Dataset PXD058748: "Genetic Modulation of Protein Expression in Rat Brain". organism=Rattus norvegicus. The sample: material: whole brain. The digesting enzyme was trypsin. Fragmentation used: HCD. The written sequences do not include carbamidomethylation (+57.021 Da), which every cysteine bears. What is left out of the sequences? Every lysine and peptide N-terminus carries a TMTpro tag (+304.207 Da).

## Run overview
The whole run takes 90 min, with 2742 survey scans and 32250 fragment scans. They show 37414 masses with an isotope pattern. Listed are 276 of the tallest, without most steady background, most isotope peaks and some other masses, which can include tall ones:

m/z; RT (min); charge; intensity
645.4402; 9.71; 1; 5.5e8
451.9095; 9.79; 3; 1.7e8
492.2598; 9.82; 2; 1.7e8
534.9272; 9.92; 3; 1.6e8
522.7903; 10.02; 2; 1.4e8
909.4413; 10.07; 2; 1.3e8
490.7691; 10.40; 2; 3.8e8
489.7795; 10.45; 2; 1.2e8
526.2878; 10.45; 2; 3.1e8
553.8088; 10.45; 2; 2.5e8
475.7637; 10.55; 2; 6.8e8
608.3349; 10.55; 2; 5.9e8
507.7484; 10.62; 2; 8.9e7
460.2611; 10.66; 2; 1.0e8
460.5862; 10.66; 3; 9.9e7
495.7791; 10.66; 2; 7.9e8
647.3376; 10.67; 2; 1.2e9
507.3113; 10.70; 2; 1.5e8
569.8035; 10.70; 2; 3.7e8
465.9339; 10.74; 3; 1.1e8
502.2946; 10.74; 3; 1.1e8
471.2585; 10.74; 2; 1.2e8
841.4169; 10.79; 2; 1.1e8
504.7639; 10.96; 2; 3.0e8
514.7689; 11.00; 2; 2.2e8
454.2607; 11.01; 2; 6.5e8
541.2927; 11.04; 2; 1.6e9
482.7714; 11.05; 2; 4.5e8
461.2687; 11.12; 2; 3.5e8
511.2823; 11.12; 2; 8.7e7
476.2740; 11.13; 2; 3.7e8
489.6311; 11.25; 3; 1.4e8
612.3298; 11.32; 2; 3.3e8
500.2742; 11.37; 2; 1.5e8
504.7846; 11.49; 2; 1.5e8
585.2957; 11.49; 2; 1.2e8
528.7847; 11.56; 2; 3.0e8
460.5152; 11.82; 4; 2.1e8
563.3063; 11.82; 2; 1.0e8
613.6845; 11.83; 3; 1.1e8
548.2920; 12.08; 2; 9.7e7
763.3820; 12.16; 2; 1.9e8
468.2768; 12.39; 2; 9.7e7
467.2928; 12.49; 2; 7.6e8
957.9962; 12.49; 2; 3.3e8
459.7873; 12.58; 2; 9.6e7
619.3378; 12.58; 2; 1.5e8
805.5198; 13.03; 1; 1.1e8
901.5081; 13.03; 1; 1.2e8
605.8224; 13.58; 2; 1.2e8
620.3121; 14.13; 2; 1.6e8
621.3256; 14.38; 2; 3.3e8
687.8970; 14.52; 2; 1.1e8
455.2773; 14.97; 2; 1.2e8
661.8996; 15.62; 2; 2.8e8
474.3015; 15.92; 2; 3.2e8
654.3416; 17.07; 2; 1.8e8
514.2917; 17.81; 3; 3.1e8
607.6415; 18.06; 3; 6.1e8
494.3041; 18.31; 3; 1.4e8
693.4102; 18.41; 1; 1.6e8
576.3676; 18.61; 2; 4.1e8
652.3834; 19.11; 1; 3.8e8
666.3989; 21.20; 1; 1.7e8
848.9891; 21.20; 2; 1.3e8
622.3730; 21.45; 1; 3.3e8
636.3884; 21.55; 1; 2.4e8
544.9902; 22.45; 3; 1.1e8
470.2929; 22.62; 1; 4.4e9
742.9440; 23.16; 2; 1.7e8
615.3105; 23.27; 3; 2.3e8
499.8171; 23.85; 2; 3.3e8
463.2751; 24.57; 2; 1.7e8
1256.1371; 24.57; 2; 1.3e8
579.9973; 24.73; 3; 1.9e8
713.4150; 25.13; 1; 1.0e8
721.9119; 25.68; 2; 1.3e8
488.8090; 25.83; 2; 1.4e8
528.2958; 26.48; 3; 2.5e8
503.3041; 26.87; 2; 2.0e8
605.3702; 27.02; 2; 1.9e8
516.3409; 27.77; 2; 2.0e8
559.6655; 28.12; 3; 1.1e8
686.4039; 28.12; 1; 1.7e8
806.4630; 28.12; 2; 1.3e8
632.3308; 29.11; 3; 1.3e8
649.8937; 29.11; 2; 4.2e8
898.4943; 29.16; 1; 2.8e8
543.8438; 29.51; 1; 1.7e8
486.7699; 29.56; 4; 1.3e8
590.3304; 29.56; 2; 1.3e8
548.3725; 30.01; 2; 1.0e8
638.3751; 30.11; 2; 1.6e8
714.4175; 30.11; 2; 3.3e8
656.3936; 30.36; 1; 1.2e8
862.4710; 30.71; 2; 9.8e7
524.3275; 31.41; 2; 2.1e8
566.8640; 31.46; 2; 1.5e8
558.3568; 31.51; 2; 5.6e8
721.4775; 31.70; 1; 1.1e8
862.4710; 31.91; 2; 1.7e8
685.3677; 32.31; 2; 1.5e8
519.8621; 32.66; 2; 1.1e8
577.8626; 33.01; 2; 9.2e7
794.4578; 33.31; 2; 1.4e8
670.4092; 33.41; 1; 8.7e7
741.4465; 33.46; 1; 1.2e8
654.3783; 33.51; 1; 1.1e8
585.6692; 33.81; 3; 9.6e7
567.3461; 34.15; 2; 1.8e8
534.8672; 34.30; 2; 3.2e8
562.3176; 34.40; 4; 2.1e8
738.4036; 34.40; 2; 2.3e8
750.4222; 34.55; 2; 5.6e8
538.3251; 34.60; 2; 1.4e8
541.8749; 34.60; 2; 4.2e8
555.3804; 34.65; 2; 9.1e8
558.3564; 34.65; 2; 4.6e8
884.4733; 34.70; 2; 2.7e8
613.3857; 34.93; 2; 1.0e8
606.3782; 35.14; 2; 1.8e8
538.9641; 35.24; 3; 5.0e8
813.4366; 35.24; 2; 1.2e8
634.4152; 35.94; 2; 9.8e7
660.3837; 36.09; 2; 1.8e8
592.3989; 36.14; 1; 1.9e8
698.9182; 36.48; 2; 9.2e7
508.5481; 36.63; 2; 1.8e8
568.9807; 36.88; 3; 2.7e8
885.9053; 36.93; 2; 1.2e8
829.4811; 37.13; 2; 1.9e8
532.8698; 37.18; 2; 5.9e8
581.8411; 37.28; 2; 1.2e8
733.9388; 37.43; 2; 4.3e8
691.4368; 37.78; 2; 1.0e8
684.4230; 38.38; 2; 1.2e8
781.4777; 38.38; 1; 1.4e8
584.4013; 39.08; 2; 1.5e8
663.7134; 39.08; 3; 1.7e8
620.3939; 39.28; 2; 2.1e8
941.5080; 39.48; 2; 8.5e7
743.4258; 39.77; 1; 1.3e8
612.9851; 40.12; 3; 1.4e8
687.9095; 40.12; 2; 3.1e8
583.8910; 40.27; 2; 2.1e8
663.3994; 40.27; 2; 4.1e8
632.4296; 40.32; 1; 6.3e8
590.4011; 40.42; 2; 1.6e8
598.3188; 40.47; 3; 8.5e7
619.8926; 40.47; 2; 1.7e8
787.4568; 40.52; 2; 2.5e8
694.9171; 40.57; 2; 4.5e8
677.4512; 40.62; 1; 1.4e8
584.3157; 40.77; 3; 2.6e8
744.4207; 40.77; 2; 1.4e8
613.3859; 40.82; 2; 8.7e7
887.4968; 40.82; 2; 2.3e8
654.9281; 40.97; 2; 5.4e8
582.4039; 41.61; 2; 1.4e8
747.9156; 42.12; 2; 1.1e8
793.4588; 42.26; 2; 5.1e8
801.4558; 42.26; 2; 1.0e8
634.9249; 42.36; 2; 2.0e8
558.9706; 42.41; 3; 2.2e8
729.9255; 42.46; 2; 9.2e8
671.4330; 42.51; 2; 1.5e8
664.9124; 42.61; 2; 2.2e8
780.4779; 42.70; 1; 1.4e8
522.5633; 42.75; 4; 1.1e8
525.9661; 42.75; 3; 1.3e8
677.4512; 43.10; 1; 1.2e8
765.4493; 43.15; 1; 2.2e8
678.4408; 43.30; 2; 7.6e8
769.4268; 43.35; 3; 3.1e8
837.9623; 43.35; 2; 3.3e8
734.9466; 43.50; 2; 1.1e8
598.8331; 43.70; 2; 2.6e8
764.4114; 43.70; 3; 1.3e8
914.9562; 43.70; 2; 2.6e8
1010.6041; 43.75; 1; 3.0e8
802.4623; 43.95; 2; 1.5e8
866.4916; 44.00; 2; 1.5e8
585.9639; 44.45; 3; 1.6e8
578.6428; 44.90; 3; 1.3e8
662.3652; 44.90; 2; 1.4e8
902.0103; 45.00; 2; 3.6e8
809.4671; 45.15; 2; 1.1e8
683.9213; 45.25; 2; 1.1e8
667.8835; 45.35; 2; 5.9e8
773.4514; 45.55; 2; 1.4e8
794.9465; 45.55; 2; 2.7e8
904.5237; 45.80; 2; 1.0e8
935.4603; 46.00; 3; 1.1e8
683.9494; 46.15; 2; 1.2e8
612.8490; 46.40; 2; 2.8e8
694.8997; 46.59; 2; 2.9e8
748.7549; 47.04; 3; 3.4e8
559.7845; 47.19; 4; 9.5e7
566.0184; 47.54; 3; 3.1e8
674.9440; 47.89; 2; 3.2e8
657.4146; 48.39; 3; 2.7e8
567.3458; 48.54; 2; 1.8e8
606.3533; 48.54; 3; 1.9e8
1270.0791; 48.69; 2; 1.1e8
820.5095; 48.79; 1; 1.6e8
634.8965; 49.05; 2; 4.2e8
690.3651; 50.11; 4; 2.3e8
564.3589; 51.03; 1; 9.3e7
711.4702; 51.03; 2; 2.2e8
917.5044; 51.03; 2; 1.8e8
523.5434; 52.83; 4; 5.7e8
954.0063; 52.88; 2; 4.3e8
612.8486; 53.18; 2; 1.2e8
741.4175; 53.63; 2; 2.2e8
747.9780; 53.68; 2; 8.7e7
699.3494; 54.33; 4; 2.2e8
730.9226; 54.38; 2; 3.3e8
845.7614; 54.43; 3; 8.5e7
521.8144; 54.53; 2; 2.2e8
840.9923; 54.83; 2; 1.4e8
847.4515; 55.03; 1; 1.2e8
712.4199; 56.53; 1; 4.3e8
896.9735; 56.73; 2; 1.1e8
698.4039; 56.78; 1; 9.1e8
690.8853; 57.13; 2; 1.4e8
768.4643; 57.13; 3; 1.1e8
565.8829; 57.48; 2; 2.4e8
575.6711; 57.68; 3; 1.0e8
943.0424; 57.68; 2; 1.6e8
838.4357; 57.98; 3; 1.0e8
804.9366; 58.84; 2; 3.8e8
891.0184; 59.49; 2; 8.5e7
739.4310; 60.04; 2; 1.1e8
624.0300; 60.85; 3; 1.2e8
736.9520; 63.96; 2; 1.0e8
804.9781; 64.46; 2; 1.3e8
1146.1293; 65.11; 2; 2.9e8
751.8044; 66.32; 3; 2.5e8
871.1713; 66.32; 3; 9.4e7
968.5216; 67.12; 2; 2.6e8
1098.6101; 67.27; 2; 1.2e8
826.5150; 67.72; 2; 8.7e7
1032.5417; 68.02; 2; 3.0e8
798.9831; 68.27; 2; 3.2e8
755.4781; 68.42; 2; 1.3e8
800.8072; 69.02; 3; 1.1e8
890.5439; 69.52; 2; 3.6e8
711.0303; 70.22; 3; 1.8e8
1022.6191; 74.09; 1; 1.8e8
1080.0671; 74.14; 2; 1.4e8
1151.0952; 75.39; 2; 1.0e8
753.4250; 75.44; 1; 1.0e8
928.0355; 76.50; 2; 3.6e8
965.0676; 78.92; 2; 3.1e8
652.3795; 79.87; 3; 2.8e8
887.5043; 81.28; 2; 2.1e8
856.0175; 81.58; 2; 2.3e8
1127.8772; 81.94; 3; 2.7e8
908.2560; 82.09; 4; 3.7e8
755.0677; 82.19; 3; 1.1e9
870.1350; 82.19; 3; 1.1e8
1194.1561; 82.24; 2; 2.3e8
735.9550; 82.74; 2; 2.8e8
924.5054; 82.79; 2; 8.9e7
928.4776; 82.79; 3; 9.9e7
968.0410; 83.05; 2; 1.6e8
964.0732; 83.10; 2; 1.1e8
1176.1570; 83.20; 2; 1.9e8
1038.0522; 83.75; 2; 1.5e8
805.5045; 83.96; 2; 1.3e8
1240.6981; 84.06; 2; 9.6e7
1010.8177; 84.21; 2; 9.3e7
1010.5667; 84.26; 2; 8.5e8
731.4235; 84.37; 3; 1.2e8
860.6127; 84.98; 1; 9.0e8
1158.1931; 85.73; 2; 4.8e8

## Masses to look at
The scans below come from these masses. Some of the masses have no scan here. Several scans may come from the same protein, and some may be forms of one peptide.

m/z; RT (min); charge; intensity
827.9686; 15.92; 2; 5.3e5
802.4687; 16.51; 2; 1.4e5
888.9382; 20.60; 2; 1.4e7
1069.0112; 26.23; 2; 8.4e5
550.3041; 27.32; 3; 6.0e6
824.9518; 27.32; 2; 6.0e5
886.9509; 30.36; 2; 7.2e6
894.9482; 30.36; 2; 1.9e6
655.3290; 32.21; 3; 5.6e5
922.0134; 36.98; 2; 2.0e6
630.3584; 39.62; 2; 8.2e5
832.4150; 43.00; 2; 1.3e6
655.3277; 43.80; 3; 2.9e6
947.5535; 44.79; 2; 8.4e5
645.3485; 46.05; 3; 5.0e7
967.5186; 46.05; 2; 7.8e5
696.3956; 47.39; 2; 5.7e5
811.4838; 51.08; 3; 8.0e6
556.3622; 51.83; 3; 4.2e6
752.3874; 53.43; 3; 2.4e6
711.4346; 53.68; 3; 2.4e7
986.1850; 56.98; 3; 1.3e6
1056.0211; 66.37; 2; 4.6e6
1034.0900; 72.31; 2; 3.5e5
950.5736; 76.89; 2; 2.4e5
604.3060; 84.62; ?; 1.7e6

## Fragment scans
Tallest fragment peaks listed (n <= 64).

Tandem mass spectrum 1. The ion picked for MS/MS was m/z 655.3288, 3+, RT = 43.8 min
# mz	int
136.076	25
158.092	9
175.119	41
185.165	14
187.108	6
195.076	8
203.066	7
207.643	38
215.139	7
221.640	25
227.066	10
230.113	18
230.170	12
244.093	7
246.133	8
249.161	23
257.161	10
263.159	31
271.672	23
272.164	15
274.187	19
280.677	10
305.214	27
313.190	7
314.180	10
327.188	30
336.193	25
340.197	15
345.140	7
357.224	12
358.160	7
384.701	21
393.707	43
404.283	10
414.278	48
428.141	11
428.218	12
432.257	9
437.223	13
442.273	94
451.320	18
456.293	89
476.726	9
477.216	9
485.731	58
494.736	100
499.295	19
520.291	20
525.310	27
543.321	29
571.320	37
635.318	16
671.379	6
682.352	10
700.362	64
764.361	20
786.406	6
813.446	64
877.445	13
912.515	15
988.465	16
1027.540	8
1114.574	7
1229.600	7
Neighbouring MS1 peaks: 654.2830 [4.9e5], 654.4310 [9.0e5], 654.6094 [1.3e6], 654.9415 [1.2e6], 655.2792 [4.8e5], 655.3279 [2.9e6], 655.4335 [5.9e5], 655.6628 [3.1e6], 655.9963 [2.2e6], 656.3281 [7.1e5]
Peak annotations: 158.092 [y_1-NH3], 175.119 [y_1], 203.066 [int(DS)], 221.640 [b_1++], 230.113 [int(TQ)], 244.093 [int(QD)], 257.161 [y_2-NH3], 263.159 [b_2-H2O++], 272.164 [b_2++], 274.187 [y_2], 305.214 [intact tag], 327.188 [b_3-H2O++], 336.193 [b_3++], 345.140 [int(TQD)], 357.224 [y_3-CH4SO], 358.160 [int(IED)], 384.701 [b_4-H2O++], 393.707 [b_4++], 414.278 [a_1], 428.218 [b_5-H2O++], 437.223 [b_5++], 442.273 [b_1], 456.293 [y_4-CH4SO], 485.731 [b_6-H2O++], 494.736 [b_6++], 520.291 [y_4], 525.310 [b_2-H2O], 543.321 [b_2], 571.320 [y_5-CH4SO], 635.318 [y_5], 671.379 [b_3], 700.362 [y_6-CH4SO], 764.361 [y_6], 786.406 [b_4], 813.446 [y_7-CH4SO], 877.445 [y_7], 912.515 [y_8-CH4SO], 988.465 [b_6], 1027.540 [y_9-CH4SO], 1114.574 [y_10-CH4SO], 1229.600 [y_11-CH4SO]
ID: HTQDSDVIEDVM(+15.99)VR
Reliability: very high, 99%
From: Endonuclease domain containing 1 (Endod1, D3ZIP8)

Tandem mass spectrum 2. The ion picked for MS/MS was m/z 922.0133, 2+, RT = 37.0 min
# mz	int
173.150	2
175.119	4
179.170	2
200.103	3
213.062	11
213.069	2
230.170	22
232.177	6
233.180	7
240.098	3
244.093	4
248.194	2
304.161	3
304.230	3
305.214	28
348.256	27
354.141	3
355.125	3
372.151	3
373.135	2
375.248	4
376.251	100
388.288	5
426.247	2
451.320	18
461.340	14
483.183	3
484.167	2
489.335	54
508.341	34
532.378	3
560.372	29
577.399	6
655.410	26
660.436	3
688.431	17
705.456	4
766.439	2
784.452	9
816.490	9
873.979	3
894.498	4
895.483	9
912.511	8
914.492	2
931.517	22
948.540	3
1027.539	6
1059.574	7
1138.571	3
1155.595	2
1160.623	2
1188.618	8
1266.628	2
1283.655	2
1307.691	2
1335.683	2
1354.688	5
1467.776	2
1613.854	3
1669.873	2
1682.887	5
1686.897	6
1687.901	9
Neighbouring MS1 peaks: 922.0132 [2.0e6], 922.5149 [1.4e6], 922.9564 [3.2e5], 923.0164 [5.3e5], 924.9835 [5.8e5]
Peak annotations: 200.103 [int(AQ)], 244.093 [int(QD)], 305.214 [intact tag], 348.256 [a_1], 355.125 [int(DQE-H2O)], 372.151 [int(QQD)], 373.135 [int(DQE)], 376.251 [b_1], 451.320 [y_1], 461.340 [a_2], 489.335 [b_2], 508.341 [y_2], 532.378 [a_3], 560.372 [b_3], 655.410 [y_3], 660.436 [a_4], 688.431 [b_4], 766.439 [y_4-H2O], 784.452 [y_4], 816.490 [b_5], 894.498 [y_5-H2O], 895.483 [y_5-NH3], 912.511 [y_5], 914.492 [b_6-NH3], 931.517 [b_6], 1027.539 [y_6], 1059.574 [b_7], 1138.571 [y_7-NH3], 1155.595 [y_7], 1160.623 [a_8], 1188.618 [b_8], 1266.628 [y_8-NH3], 1283.655 [y_8], 1307.691 [a_9], 1335.683 [b_9], 1354.688 [y_9], 1467.776 [y_10]
ID: AIAQQDQEFGK
Reliability: very high, 99%
From: Tankyrase 1 binding protein 1 (Tnks1bp1, D3ZF26)

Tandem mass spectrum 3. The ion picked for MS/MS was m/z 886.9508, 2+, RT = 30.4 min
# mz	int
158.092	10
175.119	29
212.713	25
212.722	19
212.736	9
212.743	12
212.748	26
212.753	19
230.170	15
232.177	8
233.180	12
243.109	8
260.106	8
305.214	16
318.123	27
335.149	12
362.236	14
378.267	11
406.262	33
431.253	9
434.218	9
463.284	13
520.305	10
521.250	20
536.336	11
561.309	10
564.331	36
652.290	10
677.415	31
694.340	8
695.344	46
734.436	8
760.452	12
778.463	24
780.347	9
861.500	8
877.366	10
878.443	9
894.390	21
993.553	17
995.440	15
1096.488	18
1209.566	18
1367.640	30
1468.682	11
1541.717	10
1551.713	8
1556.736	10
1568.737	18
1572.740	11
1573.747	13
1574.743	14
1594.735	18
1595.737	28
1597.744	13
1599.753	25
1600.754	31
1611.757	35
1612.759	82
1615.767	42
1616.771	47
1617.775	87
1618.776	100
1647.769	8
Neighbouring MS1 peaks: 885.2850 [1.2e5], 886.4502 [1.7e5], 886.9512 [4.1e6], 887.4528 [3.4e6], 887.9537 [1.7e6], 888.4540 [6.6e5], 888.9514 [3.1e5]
Peak annotations: 158.092 [y_1-NH3], 175.119 [y_1], 305.214 [intact tag], 318.123 [y_2-NH3], 335.149 [y_2], 378.267 [a_1], 406.262 [b_1], 434.218 [y_3], 463.284 [b_2], 521.250 [y_4], 536.336 [a_3], 564.331 [b_3], 652.290 [y_5], 677.415 [b_4], 760.452 [b_5-H2O], 778.463 [b_5], 780.347 [y_6], 861.500 [b_6-H2O], 877.366 [y_7-NH3], 878.443 [precursor-NH3++], 894.390 [y_7], 993.553 [b_7], 995.440 [y_8], 1096.488 [y_9], 1209.566 [y_10], 1367.640 [y_12]
ID: TGTLTTNQMSVCR
Reliability: very high, 99%
From: Sarcoplasmic/endoplasmic reticulum calcium ATPase 2 (Atp2a2, P11507) (or a close relative)

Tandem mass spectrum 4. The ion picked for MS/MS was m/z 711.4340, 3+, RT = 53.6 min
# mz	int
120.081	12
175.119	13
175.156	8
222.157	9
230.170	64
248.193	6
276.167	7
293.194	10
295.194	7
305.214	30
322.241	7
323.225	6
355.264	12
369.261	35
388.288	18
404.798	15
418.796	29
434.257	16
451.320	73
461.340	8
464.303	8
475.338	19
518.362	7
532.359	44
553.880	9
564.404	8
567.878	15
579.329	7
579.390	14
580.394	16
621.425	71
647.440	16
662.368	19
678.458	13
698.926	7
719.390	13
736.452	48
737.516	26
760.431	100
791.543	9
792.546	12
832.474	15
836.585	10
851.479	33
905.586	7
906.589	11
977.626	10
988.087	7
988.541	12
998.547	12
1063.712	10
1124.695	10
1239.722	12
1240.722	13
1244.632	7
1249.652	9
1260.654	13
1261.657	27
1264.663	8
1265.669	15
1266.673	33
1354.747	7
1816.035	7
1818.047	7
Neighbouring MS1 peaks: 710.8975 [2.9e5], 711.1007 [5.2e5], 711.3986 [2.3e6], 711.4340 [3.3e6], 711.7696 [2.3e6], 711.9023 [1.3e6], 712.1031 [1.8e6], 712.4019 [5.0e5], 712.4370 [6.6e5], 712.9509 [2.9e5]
Peak annotations: 120.081 [Imm-F], 305.214 [intact tag], 369.261 [b_1++], 418.796 [b_2++], 451.320 [y_1], 475.338 [b_3++], 532.359 [b_4++], 564.404 [y_2], 567.878 [b_5++], 621.425 [y_3], 698.926 [b_7++], 736.452 [y_4], 737.516 [b_1], 836.585 [b_2], 851.479 [y_5], 998.547 [y_6], 1063.712 [b_4]
ID: KVINAFDDGLK
Reliability: very high, 99%
From: Hemoglobin subunit beta-1 (Hbb, P02091) (or a close relative)
Likely co-fragmented peptide: ELDGLLSNTR, 2+, precursor 711.40. Ions: 175.119 [y_1], 276.167 [y_2], 662.368 [b_3], 719.390 [b_4], 760.431 [y_7], 832.474 [b_5], 988.541 [y_9]

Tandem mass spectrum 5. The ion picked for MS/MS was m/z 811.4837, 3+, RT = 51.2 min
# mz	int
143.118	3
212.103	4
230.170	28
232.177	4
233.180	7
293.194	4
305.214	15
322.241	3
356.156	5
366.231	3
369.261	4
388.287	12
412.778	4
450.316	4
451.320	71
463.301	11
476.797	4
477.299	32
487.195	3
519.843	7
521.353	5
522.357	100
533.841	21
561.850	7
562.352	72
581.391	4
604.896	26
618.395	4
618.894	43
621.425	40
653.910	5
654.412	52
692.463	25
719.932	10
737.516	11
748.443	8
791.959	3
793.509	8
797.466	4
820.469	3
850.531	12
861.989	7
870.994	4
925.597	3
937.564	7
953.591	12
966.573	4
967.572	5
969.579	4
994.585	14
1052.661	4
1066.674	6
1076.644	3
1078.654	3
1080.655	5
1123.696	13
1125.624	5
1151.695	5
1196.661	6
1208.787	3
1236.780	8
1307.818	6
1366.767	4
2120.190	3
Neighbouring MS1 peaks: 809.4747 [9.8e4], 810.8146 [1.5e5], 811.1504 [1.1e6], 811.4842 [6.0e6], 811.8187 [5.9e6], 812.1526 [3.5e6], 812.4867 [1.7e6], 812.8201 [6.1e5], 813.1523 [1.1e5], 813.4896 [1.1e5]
Peak annotations: 305.214 [intact tag], 369.261 [b_1++], 412.778 [b_2++], 451.320 [y_1], 477.299 [b_3++], 522.357 [y_2], 533.841 [b_4++], 562.352 [b_5++], 618.894 [b_6++], 621.425 [y_3], 654.412 [b_7++], 692.463 [y_4], 719.932 [b_8++], 737.516 [b_1], 748.443 [b_9++], 791.959 [b_10++], 793.509 [y_5], 820.469 [b_11++], 850.531 [y_6], 861.989 [b_12-H2O++], 870.994 [b_12++], 925.597 [a_3], 937.564 [y_7], 953.591 [b_3], 994.585 [y_8], 1066.674 [b_4], 1123.696 [b_5], 1125.624 [y_9], 1196.661 [y_10], 1208.787 [a_6], 1236.780 [b_6], 1307.818 [b_7], 1366.767 [y_12]
ID: KSEIGIAMGSGTAVAK
Reliability: very high, 99%
From: Sarcoplasmic/endoplasmic reticulum calcium ATPase 2 (Atp2a2, P11507)

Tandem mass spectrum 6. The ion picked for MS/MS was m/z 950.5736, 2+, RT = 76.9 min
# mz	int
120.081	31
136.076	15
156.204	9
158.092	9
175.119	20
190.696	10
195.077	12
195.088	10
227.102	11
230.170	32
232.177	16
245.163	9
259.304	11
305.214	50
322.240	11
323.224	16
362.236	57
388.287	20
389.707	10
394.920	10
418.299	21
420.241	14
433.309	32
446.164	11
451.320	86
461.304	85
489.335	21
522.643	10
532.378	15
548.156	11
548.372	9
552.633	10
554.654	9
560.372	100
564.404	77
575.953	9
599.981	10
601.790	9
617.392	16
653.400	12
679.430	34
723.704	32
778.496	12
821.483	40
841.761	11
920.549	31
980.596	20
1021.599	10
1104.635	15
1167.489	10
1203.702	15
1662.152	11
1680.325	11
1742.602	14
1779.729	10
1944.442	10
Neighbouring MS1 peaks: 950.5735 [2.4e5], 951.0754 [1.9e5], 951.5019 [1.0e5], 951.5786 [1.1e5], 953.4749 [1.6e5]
Peak annotations: 120.081 [Imm-F], 305.214 [intact tag], 362.236 [b_1], 433.309 [a_2], 451.320 [y_1], 461.304 [b_2], 532.378 [a_3], 560.372 [b_3], 564.404 [y_2], 679.430 [y_3], 778.496 [y_4], 821.483 [b_5], 920.549 [b_6], 980.596 [y_6], 1021.599 [b_7], 1104.635 [b_8-H2O], 1203.702 [b_9-H2O]
ID: GVVFNVTTVDLK
Reliability: very high, 99%
From: Chloride intracellular channel protein 5 (Clic5, Q9EPT8)

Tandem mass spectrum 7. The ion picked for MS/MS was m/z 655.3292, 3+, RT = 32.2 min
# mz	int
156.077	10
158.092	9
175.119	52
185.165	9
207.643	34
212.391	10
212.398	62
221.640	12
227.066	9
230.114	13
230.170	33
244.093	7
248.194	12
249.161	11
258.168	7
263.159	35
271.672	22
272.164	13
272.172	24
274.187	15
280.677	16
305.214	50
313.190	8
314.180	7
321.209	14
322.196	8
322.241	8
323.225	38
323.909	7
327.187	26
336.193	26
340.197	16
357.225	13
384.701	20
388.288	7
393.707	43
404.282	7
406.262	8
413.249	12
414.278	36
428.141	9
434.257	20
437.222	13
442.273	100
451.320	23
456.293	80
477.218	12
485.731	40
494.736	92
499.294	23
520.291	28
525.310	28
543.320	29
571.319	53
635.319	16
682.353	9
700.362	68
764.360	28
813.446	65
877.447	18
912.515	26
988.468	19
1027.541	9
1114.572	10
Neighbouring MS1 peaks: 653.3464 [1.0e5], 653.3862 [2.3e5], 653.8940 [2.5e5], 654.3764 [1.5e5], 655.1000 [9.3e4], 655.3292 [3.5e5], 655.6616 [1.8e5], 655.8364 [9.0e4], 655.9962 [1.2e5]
Same precursor as scan 1, but 12 min earlier. Shared peaks include that scan's b_6, b_6++, y_1, y_2, y_4, y_5, y_6 and y_7.
Peak annotations: 158.092 [y_1-NH3], 175.119 [y_1], 221.640 [b_1++], 230.114 [int(TQ)], 244.093 [int(QD)], 263.159 [b_2-H2O++], 272.164 [b_2++], 274.187 [y_2], 305.214 [intact tag], 327.187 [b_3-H2O++], 336.193 [b_3++], 357.225 [y_3-CH4SO], 384.701 [b_4-H2O++], 393.707 [b_4++], 414.278 [a_1], 437.222 [b_5++], 442.273 [b_1], 456.293 [y_4-CH4SO], 485.731 [b_6-H2O++], 494.736 [b_6++], 520.291 [y_4], 525.310 [b_2-H2O], 543.320 [b_2], 571.319 [y_5-CH4SO], 635.319 [y_5], 700.362 [y_6-CH4SO], 764.360 [y_6], 813.446 [y_7-CH4SO], 877.447 [y_7], 912.515 [y_8-CH4SO], 988.468 [b_6], 1027.541 [y_9-CH4SO], 1114.572 [y_10-CH4SO]
ID: HTQDSDVIEDVM(+15.99)VR
Reliability: very high, 99%
From: Endonuclease domain containing 1 (Endod1, D3ZIP8)

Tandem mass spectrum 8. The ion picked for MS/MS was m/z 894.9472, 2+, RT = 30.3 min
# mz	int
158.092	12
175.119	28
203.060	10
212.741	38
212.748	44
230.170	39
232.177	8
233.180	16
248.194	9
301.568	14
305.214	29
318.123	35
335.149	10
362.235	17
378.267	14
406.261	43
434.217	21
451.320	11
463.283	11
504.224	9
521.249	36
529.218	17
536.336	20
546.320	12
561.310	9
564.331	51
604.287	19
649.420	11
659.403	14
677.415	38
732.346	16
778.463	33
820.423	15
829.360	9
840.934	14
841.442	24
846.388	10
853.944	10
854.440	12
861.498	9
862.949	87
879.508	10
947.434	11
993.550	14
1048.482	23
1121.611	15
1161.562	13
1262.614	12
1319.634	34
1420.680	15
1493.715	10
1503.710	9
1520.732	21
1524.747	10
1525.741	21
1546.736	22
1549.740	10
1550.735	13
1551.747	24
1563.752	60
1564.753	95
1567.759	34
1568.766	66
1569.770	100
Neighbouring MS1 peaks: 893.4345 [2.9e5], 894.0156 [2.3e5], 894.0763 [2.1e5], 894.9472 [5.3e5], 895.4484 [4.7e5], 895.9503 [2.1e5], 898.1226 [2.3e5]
Relative to scan 3, the neutral mass is about 15.99 Da heavier. Shared peaks include that scan's b_3, b_4, b_5, b_7, y_1, y_2, y_3 and y_4.
Peak annotations: 158.092 [y_1-NH3], 175.119 [y_1], 305.214 [intact tag], 318.123 [y_2-NH3], 335.149 [y_2], 378.267 [a_1], 406.261 [b_1], 434.217 [y_3], 463.283 [b_2], 504.224 [y_4-NH3], 521.249 [y_4], 536.336 [a_3], 546.320 [b_3-H2O], 564.331 [b_3], 604.287 [y_5-CH4SO], 649.420 [a_4], 659.403 [b_4-H2O], 677.415 [b_4], 732.346 [y_6-CH4SO], 778.463 [b_5], 846.388 [y_7-CH4SO], 861.498 [b_6-H2O], 862.949 [precursor-CH4SO++], 879.508 [b_6], 947.434 [y_8-CH4SO], 993.550 [b_7], 1048.482 [y_9-CH4SO], 1121.611 [b_8], 1161.562 [y_10-CH4SO], 1262.614 [y_11-CH4SO], 1319.634 [y_12-CH4SO]
ID: TGTLTTNQM(+15.99)SVCR
Reliability: very high, 99%
From: Sarcoplasmic/endoplasmic reticulum calcium ATPase 2 (Atp2a2, P11507) (or a close relative)

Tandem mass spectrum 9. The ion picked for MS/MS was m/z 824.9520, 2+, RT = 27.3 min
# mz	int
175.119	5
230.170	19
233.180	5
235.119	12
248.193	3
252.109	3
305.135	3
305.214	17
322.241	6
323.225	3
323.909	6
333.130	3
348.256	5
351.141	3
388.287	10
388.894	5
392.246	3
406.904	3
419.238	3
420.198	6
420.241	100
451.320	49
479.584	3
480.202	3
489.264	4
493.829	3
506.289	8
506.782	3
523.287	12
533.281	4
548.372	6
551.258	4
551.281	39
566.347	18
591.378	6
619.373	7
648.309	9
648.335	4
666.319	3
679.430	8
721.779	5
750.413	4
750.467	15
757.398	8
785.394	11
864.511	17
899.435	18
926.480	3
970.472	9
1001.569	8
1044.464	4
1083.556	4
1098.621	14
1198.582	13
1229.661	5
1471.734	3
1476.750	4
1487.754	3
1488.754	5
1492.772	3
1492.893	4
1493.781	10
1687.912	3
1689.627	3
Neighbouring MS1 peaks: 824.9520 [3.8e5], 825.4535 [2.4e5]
Peak annotations: 235.119 [int(PH)], 252.109 [int(HN)], 305.214 [intact tag], 392.246 [a_1], 420.198 [int(PHNA)], 420.241 [b_1], 451.320 [y_1], 480.202 [int(MPHN)], 523.287 [a_2], 533.281 [int(PHNAL)], 551.281 [b_2], 566.347 [y_2], 648.309 [int(PHNALD)], 648.335 [b_3], 679.430 [y_3], 750.467 [y_4], 757.398 [a_4], 785.394 [b_4], 864.511 [y_5], 899.435 [b_5], 970.472 [b_6], 1001.569 [y_6], 1083.556 [b_7], 1098.621 [y_7], 1198.582 [b_8], 1229.661 [y_8]
ID: DMPHNALDK
Reliability: very high, 99%
From: Protein-tyrosine kinase 2-beta (Ptk2b, P70600)

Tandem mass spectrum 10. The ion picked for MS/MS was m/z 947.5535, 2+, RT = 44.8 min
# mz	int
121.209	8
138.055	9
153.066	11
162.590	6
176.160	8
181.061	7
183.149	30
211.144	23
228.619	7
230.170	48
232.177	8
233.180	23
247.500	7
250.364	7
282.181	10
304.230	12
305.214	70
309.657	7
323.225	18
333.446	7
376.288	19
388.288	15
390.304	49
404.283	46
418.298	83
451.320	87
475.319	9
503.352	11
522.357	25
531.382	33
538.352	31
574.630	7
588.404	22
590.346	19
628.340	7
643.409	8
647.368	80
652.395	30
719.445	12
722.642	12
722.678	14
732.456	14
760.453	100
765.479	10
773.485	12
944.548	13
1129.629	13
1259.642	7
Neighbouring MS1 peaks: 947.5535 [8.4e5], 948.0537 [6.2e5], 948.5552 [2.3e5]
Peak annotations: 305.214 [intact tag], 390.304 [a_1], 418.298 [b_1], 451.320 [y_1], 531.382 [b_2], 538.352 [y_2], 588.404 [b_3], 652.395 [y_3], 765.479 [y_4], 773.485 [b_5], 944.548 [b_7], 1129.629 [b_9]
ID: LLGANGNANINSK
Reliability: very high, 99%
From: Jouberin (Ahi1, Q6DTM3)

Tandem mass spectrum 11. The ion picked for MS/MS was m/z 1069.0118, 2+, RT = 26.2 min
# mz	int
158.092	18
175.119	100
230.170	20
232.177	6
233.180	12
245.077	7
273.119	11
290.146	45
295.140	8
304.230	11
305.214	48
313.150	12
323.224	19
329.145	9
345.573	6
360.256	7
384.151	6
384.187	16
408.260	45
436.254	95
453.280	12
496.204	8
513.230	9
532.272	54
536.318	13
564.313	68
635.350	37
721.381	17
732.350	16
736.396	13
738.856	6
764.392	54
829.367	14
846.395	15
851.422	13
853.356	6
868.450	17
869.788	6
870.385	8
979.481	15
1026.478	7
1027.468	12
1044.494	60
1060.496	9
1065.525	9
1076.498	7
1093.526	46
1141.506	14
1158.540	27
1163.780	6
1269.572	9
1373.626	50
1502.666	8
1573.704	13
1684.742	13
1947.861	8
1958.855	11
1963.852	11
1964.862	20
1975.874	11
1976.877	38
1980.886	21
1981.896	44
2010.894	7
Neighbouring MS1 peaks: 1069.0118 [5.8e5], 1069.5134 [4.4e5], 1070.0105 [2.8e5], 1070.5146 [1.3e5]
Peak annotations: 158.092 [y_1-NH3], 175.119 [y_1], 245.077 [int(ED)], 273.119 [y_2-NH3], 290.146 [y_2], 295.140 [int(NPT-H2O)], 305.214 [intact tag], 313.150 [int(NPT)], 329.145 [int(QAE)], 384.187 [int(PTNA)], 408.260 [a_1], 436.254 [b_1], 513.230 [int(PTNAE)], 532.272 [y_4], 536.318 [a_2], 564.313 [b_2], 635.350 [b_3], 732.350 [y_6], 736.396 [a_4], 764.392 [b_4], 829.367 [y_7-NH3], 846.395 [y_7], 851.422 [b_5], 979.481 [b_6], 1026.478 [y_9-H2O], 1027.468 [y_9-NH3], 1044.494 [y_9], 1060.496 [precursor-NH3++], 1065.525 [a_7], 1076.498 [b_7-NH3], 1093.526 [b_7], 1141.506 [y_10-NH3], 1158.540 [y_10], 1269.572 [y_11-NH3], 1373.626 [y_12], 1502.666 [y_13], 1573.704 [y_14], 1684.742 [y_15-NH3]
ID: MQAESQNPTNAELEDR
Reliability: very high, 99%
From: Tankyrase 1 binding protein 1 (Tnks1bp1, D3ZF26)

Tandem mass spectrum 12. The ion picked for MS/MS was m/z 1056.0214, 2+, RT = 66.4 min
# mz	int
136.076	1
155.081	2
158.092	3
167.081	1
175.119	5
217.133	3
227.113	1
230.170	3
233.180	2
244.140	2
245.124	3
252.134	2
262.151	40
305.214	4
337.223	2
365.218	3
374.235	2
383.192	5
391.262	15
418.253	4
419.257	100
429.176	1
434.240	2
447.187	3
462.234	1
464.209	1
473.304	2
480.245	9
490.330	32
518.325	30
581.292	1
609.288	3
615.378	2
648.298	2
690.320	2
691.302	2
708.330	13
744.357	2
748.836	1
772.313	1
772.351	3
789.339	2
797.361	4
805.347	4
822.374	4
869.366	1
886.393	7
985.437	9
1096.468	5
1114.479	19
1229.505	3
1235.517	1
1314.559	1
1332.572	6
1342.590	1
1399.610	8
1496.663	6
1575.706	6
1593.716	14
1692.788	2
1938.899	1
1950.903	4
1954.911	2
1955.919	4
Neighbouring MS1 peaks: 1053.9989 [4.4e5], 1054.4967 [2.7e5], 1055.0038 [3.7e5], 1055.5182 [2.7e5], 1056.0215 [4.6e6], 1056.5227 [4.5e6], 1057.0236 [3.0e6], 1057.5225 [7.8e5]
Peak annotations: 136.076 [Imm-Y], 155.081 [int(PG)], 158.092 [y_1-NH3], 175.119 [y_1], 244.140 [y_2-H2O], 245.124 [y_2-NH3], 252.134 [int(PPG)], 262.151 [y_2], 305.214 [intact tag], 365.218 [int(PPGL)], 383.192 [int(PGLD)], 391.262 [a_1], 419.257 [b_1], 447.187 [y_4-NH3], 464.209 [y_4], 480.245 [int(PPGLD)], 490.330 [a_2], 518.325 [b_2], 609.288 [int(PPGLDE)], 615.378 [b_3], 690.320 [y_6-H2O], 691.302 [y_6-NH3], 708.330 [y_6], 748.836 [y_13++], 797.361 [y_14++], 805.347 [y_7-NH3], 822.374 [y_7], 985.437 [y_8], 1096.468 [y_9-H2O], 1114.479 [y_9], 1229.505 [y_10], 1342.590 [y_11], 1399.610 [y_12], 1496.663 [y_13], 1575.706 [y_14-H2O], 1593.716 [y_14], 1692.788 [y_15]
ID: NVPPGLDEYNPFSDSR
Reliability: very high, 99%
From: Secretory carrier-associated membrane protein 1 (Scamp1, P56603)

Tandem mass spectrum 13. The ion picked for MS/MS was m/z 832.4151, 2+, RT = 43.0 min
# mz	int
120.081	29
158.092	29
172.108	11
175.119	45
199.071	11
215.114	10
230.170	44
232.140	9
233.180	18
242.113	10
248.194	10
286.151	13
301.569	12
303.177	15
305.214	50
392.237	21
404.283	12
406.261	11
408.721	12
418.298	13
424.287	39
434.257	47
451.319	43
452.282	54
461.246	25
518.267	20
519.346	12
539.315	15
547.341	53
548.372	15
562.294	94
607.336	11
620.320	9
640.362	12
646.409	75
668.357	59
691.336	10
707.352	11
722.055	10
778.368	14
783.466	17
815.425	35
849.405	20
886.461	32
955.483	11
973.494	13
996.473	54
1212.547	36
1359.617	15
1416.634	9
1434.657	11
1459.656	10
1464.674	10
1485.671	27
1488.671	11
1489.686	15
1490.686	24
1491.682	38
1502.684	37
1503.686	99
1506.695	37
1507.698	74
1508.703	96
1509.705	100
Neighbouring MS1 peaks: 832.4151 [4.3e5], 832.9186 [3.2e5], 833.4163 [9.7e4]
Peak annotations: 120.081 [Imm-F], 158.092 [y_1-NH3], 175.119 [y_1], 215.114 [y_2-NH3], 232.140 [y_2], 286.151 [y_3-NH3], 303.177 [y_3], 305.214 [intact tag], 424.287 [a_1], 452.282 [b_1], 461.246 [y_5], 539.315 [b_2], 562.294 [y_6], 640.362 [a_3], 668.357 [b_3], 691.336 [y_7], 778.368 [y_8], 815.425 [b_4], 849.405 [y_9], 886.461 [b_5], 955.483 [b_6-H2O], 973.494 [b_6], 996.473 [y_10], 1212.547 [y_12]
ID: FSEFASETGTAGR
Reliability: very high, 99%
From: Spectrin, beta, non-erythrocytic 4 (Sptbn4, A0A0G2K677)

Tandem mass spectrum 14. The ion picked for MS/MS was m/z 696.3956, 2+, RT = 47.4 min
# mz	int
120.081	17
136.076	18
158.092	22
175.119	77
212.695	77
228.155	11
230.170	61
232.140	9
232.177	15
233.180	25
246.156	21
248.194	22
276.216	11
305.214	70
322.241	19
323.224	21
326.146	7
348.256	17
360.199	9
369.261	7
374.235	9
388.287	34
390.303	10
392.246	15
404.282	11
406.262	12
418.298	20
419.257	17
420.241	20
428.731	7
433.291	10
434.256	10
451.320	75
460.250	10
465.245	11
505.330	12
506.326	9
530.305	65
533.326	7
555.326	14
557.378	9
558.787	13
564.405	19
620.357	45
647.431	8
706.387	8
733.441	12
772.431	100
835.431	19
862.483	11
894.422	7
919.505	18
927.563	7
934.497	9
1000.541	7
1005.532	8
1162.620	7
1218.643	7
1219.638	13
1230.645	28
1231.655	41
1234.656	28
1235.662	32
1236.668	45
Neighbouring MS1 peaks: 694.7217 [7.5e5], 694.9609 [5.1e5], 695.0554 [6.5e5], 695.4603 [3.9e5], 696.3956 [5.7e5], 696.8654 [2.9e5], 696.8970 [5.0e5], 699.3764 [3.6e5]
Peak annotations: 158.092 [y_1-NH3], 175.119 [y_1], 232.140 [y_2], 305.214 [intact tag], 360.199 [y_3], 392.246 [b_1], 505.330 [b_2], 530.305 [y_5], 620.357 [b_3], 733.441 [b_4], 772.431 [y_7], 862.483 [b_5], 919.505 [b_6], 1000.541 [y_9]
ID: SLDLEGLQGR
Reliability: very high, 99%
From: Integrator complex assembly factor BRAT1 (Brat1, D3ZSM9)
Likely co-fragmented peptide: CIAGEVAIVR, 2+, precursor 696.40. Ions: 557.378 [y_5], 706.387 [b_4], 835.431 [b_5], 927.563 [y_9], 934.497 [b_6], 1005.532 [b_7]

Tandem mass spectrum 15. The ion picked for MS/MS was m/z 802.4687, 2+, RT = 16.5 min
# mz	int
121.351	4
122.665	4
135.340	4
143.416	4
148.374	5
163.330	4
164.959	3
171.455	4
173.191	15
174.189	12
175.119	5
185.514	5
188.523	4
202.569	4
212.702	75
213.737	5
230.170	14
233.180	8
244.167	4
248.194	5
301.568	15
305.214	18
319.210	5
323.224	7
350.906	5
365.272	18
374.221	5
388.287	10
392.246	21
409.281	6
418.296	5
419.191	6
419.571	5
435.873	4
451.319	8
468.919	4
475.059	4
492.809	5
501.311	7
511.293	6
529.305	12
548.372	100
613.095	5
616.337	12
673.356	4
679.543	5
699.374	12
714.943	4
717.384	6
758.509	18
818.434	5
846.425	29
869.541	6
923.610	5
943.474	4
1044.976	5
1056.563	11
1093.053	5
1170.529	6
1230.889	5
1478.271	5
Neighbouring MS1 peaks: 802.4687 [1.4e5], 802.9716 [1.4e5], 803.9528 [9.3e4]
Peak annotations: 305.214 [intact tag], 392.246 [b_1], 451.319 [y_1], 501.311 [a_2], 511.293 [b_2-H2O], 529.305 [b_2], 548.372 [y_2], 616.337 [b_3], 699.374 [b_4-H2O], 717.384 [b_4], 758.509 [y_4], 818.434 [a_5], 846.425 [b_5], 869.541 [y_5-H2O], 943.474 [b_6], 1056.563 [b_7]
ID: SHSTEPLPK
Reliability: very high, 99%
From: Neuronal tyrosine-phosphorylated phosphoinositide-3-kinase adaptor 2 (Nyap2, A0A8I5ZK71)

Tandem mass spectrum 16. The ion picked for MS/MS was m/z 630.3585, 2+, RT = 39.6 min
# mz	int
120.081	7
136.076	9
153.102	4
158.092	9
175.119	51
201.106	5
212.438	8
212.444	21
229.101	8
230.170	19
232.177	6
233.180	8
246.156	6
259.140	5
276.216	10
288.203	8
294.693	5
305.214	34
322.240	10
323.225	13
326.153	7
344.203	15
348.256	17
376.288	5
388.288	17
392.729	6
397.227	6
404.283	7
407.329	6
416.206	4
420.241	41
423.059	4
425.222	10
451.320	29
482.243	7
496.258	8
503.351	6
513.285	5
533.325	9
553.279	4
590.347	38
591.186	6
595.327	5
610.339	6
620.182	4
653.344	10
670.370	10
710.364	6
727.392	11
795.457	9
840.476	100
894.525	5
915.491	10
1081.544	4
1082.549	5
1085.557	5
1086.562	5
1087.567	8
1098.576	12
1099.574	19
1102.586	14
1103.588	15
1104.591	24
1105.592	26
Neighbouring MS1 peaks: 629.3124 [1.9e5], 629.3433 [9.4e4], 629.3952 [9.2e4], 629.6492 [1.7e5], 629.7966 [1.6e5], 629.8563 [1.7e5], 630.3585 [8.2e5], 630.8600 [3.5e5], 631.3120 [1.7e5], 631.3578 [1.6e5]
Peak annotations: 158.092 [y_1-NH3], 175.119 [y_1], 246.156 [y_2], 305.214 [intact tag], 326.153 [int(PPM)], 420.241 [b_1], 425.222 [int(PPMV)], 496.258 [int(PPMVA)], 533.325 [b_2], 590.347 [b_3], 653.344 [y_6-NH3], 670.370 [y_6], 710.364 [y_7-NH3], 727.392 [y_7], 840.476 [y_8], 915.491 [b_6]
ID: DLGPPMVAR
Reliability: very high, 99%
From: Epithelial discoidin domain-containing receptor 1 (Ddr1, Q63474)

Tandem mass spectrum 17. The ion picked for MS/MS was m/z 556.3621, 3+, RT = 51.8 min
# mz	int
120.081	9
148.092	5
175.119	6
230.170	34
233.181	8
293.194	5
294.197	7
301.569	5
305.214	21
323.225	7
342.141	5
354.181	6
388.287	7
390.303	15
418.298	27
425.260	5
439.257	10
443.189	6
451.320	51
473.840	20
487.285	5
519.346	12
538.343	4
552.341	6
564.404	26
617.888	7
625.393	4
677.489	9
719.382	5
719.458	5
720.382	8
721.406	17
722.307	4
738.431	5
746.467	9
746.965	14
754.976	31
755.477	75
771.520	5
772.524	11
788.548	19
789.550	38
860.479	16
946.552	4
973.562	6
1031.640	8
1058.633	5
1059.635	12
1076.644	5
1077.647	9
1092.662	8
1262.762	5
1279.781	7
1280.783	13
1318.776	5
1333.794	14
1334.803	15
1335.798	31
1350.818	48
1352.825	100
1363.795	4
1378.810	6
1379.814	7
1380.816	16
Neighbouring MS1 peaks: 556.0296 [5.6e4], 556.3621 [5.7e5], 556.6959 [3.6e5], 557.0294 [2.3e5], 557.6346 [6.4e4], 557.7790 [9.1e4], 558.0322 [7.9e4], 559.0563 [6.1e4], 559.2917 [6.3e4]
Peak annotations: 305.214 [intact tag], 390.303 [a_1], 418.298 [b_1], 439.257 [b_5++], 451.320 [y_1], 473.840 [y_5++], 487.285 [b_6-NH3++], 519.346 [b_2], 552.341 [b_7++], 564.404 [y_2], 625.393 [y_8++], 677.489 [y_3], 721.406 [b_4], 860.479 [b_5-NH3], 973.562 [b_6-NH3]
ID: ITSDRLLIK
Reliability: very high, 99%
From: Dihydropyrimidinase-related protein 2 (Dpysl2, P47942) (or a close relative)

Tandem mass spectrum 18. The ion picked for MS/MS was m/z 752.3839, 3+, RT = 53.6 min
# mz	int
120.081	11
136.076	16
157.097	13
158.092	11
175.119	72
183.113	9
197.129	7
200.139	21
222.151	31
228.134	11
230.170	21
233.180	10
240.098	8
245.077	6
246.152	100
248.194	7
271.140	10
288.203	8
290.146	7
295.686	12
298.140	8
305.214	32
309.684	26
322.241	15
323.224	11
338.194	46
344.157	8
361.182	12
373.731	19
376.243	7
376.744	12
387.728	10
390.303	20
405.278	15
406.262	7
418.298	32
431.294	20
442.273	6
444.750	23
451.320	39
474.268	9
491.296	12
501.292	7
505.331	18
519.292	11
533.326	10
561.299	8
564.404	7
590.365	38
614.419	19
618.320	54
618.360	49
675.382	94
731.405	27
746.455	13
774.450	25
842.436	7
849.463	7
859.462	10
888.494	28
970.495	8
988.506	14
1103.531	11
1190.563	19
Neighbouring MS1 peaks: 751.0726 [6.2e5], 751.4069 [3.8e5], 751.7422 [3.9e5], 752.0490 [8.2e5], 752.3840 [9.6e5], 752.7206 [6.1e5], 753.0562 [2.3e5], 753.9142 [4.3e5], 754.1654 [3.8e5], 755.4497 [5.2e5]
Peak annotations: 158.092 [y_1-NH3], 175.119 [y_1], 271.140 [int(GVN)], 290.146 [y_2], 305.214 [intact tag], 344.157 [y_3-NH3], 361.182 [y_3], 474.268 [y_4], 519.292 [b_2-CH4SO], 561.299 [y_5], 618.320 [y_6], 618.360 [b_3-CH4SO], 675.382 [b_4-CH4SO], 731.405 [y_7], 774.450 [b_5-CH4SO], 842.436 [y_8-NH3], 859.462 [y_8], 888.494 [b_6-CH4SO], 970.495 [y_9-H2O], 988.506 [y_9], 1103.531 [y_10], 1190.563 [y_11]
ID: M(+15.99)MVGVNISDEQLGSIADR
Reliability: moderate, 70%
Not ruled out: MM(+15.99)VGVNISDEQLGSIADR (very low, 30%)
The doubt is over which residue is modified.
From: Calcineurin B homologous protein 1 (Chp1, P61023)

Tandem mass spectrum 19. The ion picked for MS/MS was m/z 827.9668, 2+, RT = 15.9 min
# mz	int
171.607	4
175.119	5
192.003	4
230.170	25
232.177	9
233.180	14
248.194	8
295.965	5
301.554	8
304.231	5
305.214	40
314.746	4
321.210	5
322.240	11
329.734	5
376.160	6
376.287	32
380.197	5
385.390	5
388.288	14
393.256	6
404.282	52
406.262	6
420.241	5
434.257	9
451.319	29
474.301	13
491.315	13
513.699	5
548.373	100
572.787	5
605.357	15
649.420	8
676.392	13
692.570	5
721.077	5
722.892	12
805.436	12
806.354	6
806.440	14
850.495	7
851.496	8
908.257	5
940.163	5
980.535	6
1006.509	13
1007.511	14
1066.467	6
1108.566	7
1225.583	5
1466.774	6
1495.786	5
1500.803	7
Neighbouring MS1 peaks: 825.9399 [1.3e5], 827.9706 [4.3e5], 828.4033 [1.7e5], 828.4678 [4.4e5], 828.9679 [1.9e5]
Peak annotations: 305.214 [intact tag], 376.287 [a_1], 404.282 [b_1], 451.319 [y_1], 491.315 [b_2], 548.373 [y_2], 605.357 [b_3], 649.420 [y_3], 676.392 [b_4], 805.436 [b_5], 850.495 [y_5], 1006.509 [b_7], 1007.511 [b_7 isotope]
ID: VSNAESNTPK
Reliability: very high, 99%
From: Fibroblast growth factor receptor substrate 2 (Frs2, A0A8I6A9E6)

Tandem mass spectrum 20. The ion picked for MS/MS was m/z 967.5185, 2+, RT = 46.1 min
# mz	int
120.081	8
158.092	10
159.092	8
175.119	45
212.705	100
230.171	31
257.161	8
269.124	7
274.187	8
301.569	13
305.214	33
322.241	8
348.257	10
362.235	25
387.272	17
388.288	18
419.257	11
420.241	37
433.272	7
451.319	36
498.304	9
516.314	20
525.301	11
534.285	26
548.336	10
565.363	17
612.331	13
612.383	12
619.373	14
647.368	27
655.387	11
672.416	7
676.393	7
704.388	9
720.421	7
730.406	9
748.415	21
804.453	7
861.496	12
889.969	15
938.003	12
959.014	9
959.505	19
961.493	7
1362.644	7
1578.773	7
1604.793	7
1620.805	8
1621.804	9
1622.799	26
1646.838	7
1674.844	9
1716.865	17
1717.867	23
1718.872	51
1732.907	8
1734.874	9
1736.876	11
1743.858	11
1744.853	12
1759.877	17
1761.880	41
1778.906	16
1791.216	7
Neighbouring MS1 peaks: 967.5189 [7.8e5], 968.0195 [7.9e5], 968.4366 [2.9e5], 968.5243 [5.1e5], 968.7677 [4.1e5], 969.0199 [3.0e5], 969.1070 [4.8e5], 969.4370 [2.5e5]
Peak annotations: 120.081 [Imm-F], 158.092 [y_1-NH3], 175.119 [y_1], 257.161 [y_2-NH3], 274.187 [y_2], 305.214 [intact tag], 362.235 [b_1], 387.272 [y_3], 498.304 [y_4-H2O], 516.314 [y_4], 525.301 [b_2], 612.331 [b_3], 655.387 [y_5-NH3], 672.416 [y_5], 959.014 [precursor-NH3++], 961.493 [b_6]
ID: GYSFTTTAEREIVR
Reliability: very high, 99%
From: Actin, cytoplasmic 2 (Actg1, P63259) (or a close relative)

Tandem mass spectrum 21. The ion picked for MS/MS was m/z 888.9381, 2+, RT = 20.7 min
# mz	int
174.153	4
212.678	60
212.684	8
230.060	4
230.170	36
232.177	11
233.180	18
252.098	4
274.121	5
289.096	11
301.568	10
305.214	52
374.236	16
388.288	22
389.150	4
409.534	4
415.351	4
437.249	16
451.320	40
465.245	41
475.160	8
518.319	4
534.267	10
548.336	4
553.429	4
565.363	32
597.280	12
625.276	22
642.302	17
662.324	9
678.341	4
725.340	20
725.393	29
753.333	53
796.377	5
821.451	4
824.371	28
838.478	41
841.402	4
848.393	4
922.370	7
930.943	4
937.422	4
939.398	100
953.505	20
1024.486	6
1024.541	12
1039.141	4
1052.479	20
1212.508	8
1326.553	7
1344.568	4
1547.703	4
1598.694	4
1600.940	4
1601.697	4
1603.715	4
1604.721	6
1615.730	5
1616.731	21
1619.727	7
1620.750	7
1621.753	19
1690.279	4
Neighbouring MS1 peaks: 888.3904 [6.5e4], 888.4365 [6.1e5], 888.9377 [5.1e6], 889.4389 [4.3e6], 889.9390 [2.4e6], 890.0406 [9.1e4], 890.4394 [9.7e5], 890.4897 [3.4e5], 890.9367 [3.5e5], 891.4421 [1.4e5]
Peak annotations: 274.121 [int(LC)], 289.096 [int(CQ)], 305.214 [intact tag], 389.150 [int(DLC)], 437.249 [a_1], 451.320 [y_1], 465.245 [b_1], 475.160 [int(CQAD)], 548.336 [y_2-NH3], 565.363 [y_2], 597.280 [a_2], 625.276 [b_2], 725.340 [a_3], 725.393 [y_3], 753.333 [b_3], 796.377 [a_4], 821.451 [y_4-NH3], 824.371 [b_4], 838.478 [y_4], 922.370 [b_5-NH3], 939.398 [b_5], 953.505 [y_5], 1024.486 [a_6], 1024.541 [y_6], 1052.479 [b_6], 1212.508 [b_7], 1326.553 [b_8]
ID: CCQADLCNK
Reliability: very high, 99%
From: CD59 glycoprotein (Cd59, P27274)

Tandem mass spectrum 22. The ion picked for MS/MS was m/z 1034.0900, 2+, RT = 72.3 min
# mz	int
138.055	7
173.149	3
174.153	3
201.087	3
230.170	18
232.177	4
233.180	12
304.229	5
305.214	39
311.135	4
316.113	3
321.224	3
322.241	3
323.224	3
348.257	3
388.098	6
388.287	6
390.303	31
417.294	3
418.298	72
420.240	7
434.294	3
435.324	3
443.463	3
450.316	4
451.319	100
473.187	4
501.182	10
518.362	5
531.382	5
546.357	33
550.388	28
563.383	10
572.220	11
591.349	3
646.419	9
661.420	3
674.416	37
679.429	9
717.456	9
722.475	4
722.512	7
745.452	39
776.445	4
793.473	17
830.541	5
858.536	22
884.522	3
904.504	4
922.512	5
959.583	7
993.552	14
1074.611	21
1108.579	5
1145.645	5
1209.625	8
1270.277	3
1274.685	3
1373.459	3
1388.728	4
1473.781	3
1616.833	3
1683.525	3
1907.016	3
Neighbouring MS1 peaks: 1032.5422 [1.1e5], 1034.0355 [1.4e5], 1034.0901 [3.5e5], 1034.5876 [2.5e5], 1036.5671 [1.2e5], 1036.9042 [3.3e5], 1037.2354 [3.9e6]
Peak annotations: 201.087 [int(AE)], 305.214 [intact tag], 316.113 [int(DAE)], 390.303 [a_1], 418.298 [b_1], 434.294 [y_1-NH3], 451.319 [y_1], 518.362 [a_2], 546.357 [b_2], 550.388 [y_2], 646.419 [a_3], 661.420 [y_3-H2O], 674.416 [b_3], 679.429 [y_3], 717.456 [a_4], 745.452 [b_4], 776.445 [y_4-NH3], 793.473 [y_4], 830.541 [a_5], 858.536 [b_5], 904.504 [y_5-H2O], 922.512 [y_5], 959.583 [b_6], 993.552 [y_6], 1074.611 [b_7], 1108.579 [y_7], 1145.645 [b_8], 1209.625 [y_8], 1274.685 [b_9], 1388.728 [b_10], 1616.833 [b_12]
ID: LQQALTDAENEVK
Reliability: high, 90%
From: Similar to thyroid hormone receptor interactor 11 (LOC314393, A6JEJ2)

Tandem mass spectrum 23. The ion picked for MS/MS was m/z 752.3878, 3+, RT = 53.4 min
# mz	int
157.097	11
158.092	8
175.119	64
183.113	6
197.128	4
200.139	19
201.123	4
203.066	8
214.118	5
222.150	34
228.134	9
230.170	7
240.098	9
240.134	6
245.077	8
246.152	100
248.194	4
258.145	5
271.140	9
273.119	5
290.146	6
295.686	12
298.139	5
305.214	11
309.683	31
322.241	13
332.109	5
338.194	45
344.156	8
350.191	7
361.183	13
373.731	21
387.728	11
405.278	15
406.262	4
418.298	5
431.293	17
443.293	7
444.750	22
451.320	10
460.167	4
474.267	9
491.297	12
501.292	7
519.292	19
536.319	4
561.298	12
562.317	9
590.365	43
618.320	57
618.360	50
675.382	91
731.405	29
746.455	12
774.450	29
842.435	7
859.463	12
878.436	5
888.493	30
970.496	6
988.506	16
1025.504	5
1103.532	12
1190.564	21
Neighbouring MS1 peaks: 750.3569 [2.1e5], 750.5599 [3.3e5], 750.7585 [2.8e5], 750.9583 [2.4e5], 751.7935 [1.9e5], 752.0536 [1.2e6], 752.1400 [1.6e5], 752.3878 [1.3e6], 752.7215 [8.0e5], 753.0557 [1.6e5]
Peak annotations: 158.092 [y_1-NH3], 175.119 [y_1], 240.134 [int(LGS-H2O)], 258.145 [int(LGS)], 271.140 [int(GVN)], 273.119 [y_2-NH3], 290.146 [y_2], 305.214 [intact tag], 332.109 [int(SDE)], 344.156 [y_3-NH3], 361.183 [y_3], 460.167 [int(SDEQ)], 474.267 [y_4], 519.292 [b_2-CH4SO], 561.298 [y_5], 618.320 [y_6], 618.360 [b_3-CH4SO], 675.382 [b_4-CH4SO], 731.405 [y_7], 774.450 [b_5-CH4SO], 842.435 [y_8-NH3], 859.463 [y_8], 888.493 [b_6-CH4SO], 970.496 [y_9-H2O], 988.506 [y_9], 1103.532 [y_10], 1190.564 [y_11]
ID: M(+15.99)MVGVNISDEQLGSIADR
Reliability: low, 60%
Not ruled out: MM(+15.99)VGVNISDEQLGSIADR (very low, 30%)
The doubt is over which residue is modified.
From: Calcineurin B homologous protein 1 (Chp1, P61023)

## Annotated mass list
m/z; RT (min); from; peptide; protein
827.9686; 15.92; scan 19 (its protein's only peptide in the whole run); VSNAESNTPK; Frs2 (rests on one peptide)
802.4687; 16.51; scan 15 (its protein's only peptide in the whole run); SHSTEPLPK; Nyap2 (rests on one peptide)
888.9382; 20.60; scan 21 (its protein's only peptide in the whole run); CCQADLCNK; Cd59 (rests on one peptide)
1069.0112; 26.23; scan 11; MQAESQNPTNAELEDR; Tnks1bp1
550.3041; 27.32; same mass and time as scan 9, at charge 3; DMPHNALDK; Ptk2b
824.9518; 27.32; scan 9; DMPHNALDK; Ptk2b
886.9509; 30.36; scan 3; TGTLTTNQMSVCR; Atp2a2 (or a close relative)
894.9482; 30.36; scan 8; TGTLTTNQM(+15.99)SVCR; Atp2a2 (or a close relative)
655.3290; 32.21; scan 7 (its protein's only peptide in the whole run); HTQDSDVIEDVM(+15.99)VR; Endod1 (rests on one peptide)
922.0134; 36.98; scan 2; AIAQQDQEFGK; Tnks1bp1
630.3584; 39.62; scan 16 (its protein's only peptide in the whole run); DLGPPMVAR; Ddr1 (rests on one peptide)
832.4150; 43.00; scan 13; FSEFASETGTAGR; Sptbn4
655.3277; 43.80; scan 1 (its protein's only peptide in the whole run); HTQDSDVIEDVM(+15.99)VR; Endod1 (rests on one peptide)
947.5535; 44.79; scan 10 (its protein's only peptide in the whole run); LLGANGNANINSK; Ahi1 (rests on one peptide)
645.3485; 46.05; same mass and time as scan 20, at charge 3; GYSFTTTAEREIVR; Actg1 (or a close relative)
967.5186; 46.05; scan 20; GYSFTTTAEREIVR; Actg1 (or a close relative)
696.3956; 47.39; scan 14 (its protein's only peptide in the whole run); SLDLEGLQGR; Brat1 (rests on one peptide)
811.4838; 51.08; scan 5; KSEIGIAMGSGTAVAK; Atp2a2
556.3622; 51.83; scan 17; ITSDRLLIK; Dpysl2 (or a close relative)
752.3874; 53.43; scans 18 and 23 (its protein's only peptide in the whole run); M(+15.99)MVGVNISDEQLGSIADR (site uncertain); Chp1 (rests on one peptide)
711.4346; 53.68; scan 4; KVINAFDDGLK; Hbb (or a close relative)
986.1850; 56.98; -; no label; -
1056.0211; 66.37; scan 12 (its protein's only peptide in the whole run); NVPPGLDEYNPFSDSR; Scamp1 (rests on one peptide)
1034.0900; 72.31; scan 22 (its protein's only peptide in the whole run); LQQALTDAENEVK; Similar to thyroid hormone receptor interactor 11 (A6JEJ2) (rests on one peptide)
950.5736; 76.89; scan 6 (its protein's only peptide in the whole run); GVVFNVTTVDLK; Clic5 (rests on one peptide)
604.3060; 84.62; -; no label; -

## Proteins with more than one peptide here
- Scans 2 and 11: 2 peptides of Tankyrase 1 binding protein 1 (Tnks1bp1, D3ZF26). These scans cover residues 932-942 and 1051-1066 of its 1705 residues.
- Scans 3, 5 and 8: 2 peptides of Sarcoplasmic/endoplasmic reticulum calcium ATPase 2 (Atp2a2, P11507). These scans cover residues 353-365 and 712-727 of its 1043 residues. 1 of the peptides could also come from a close relative.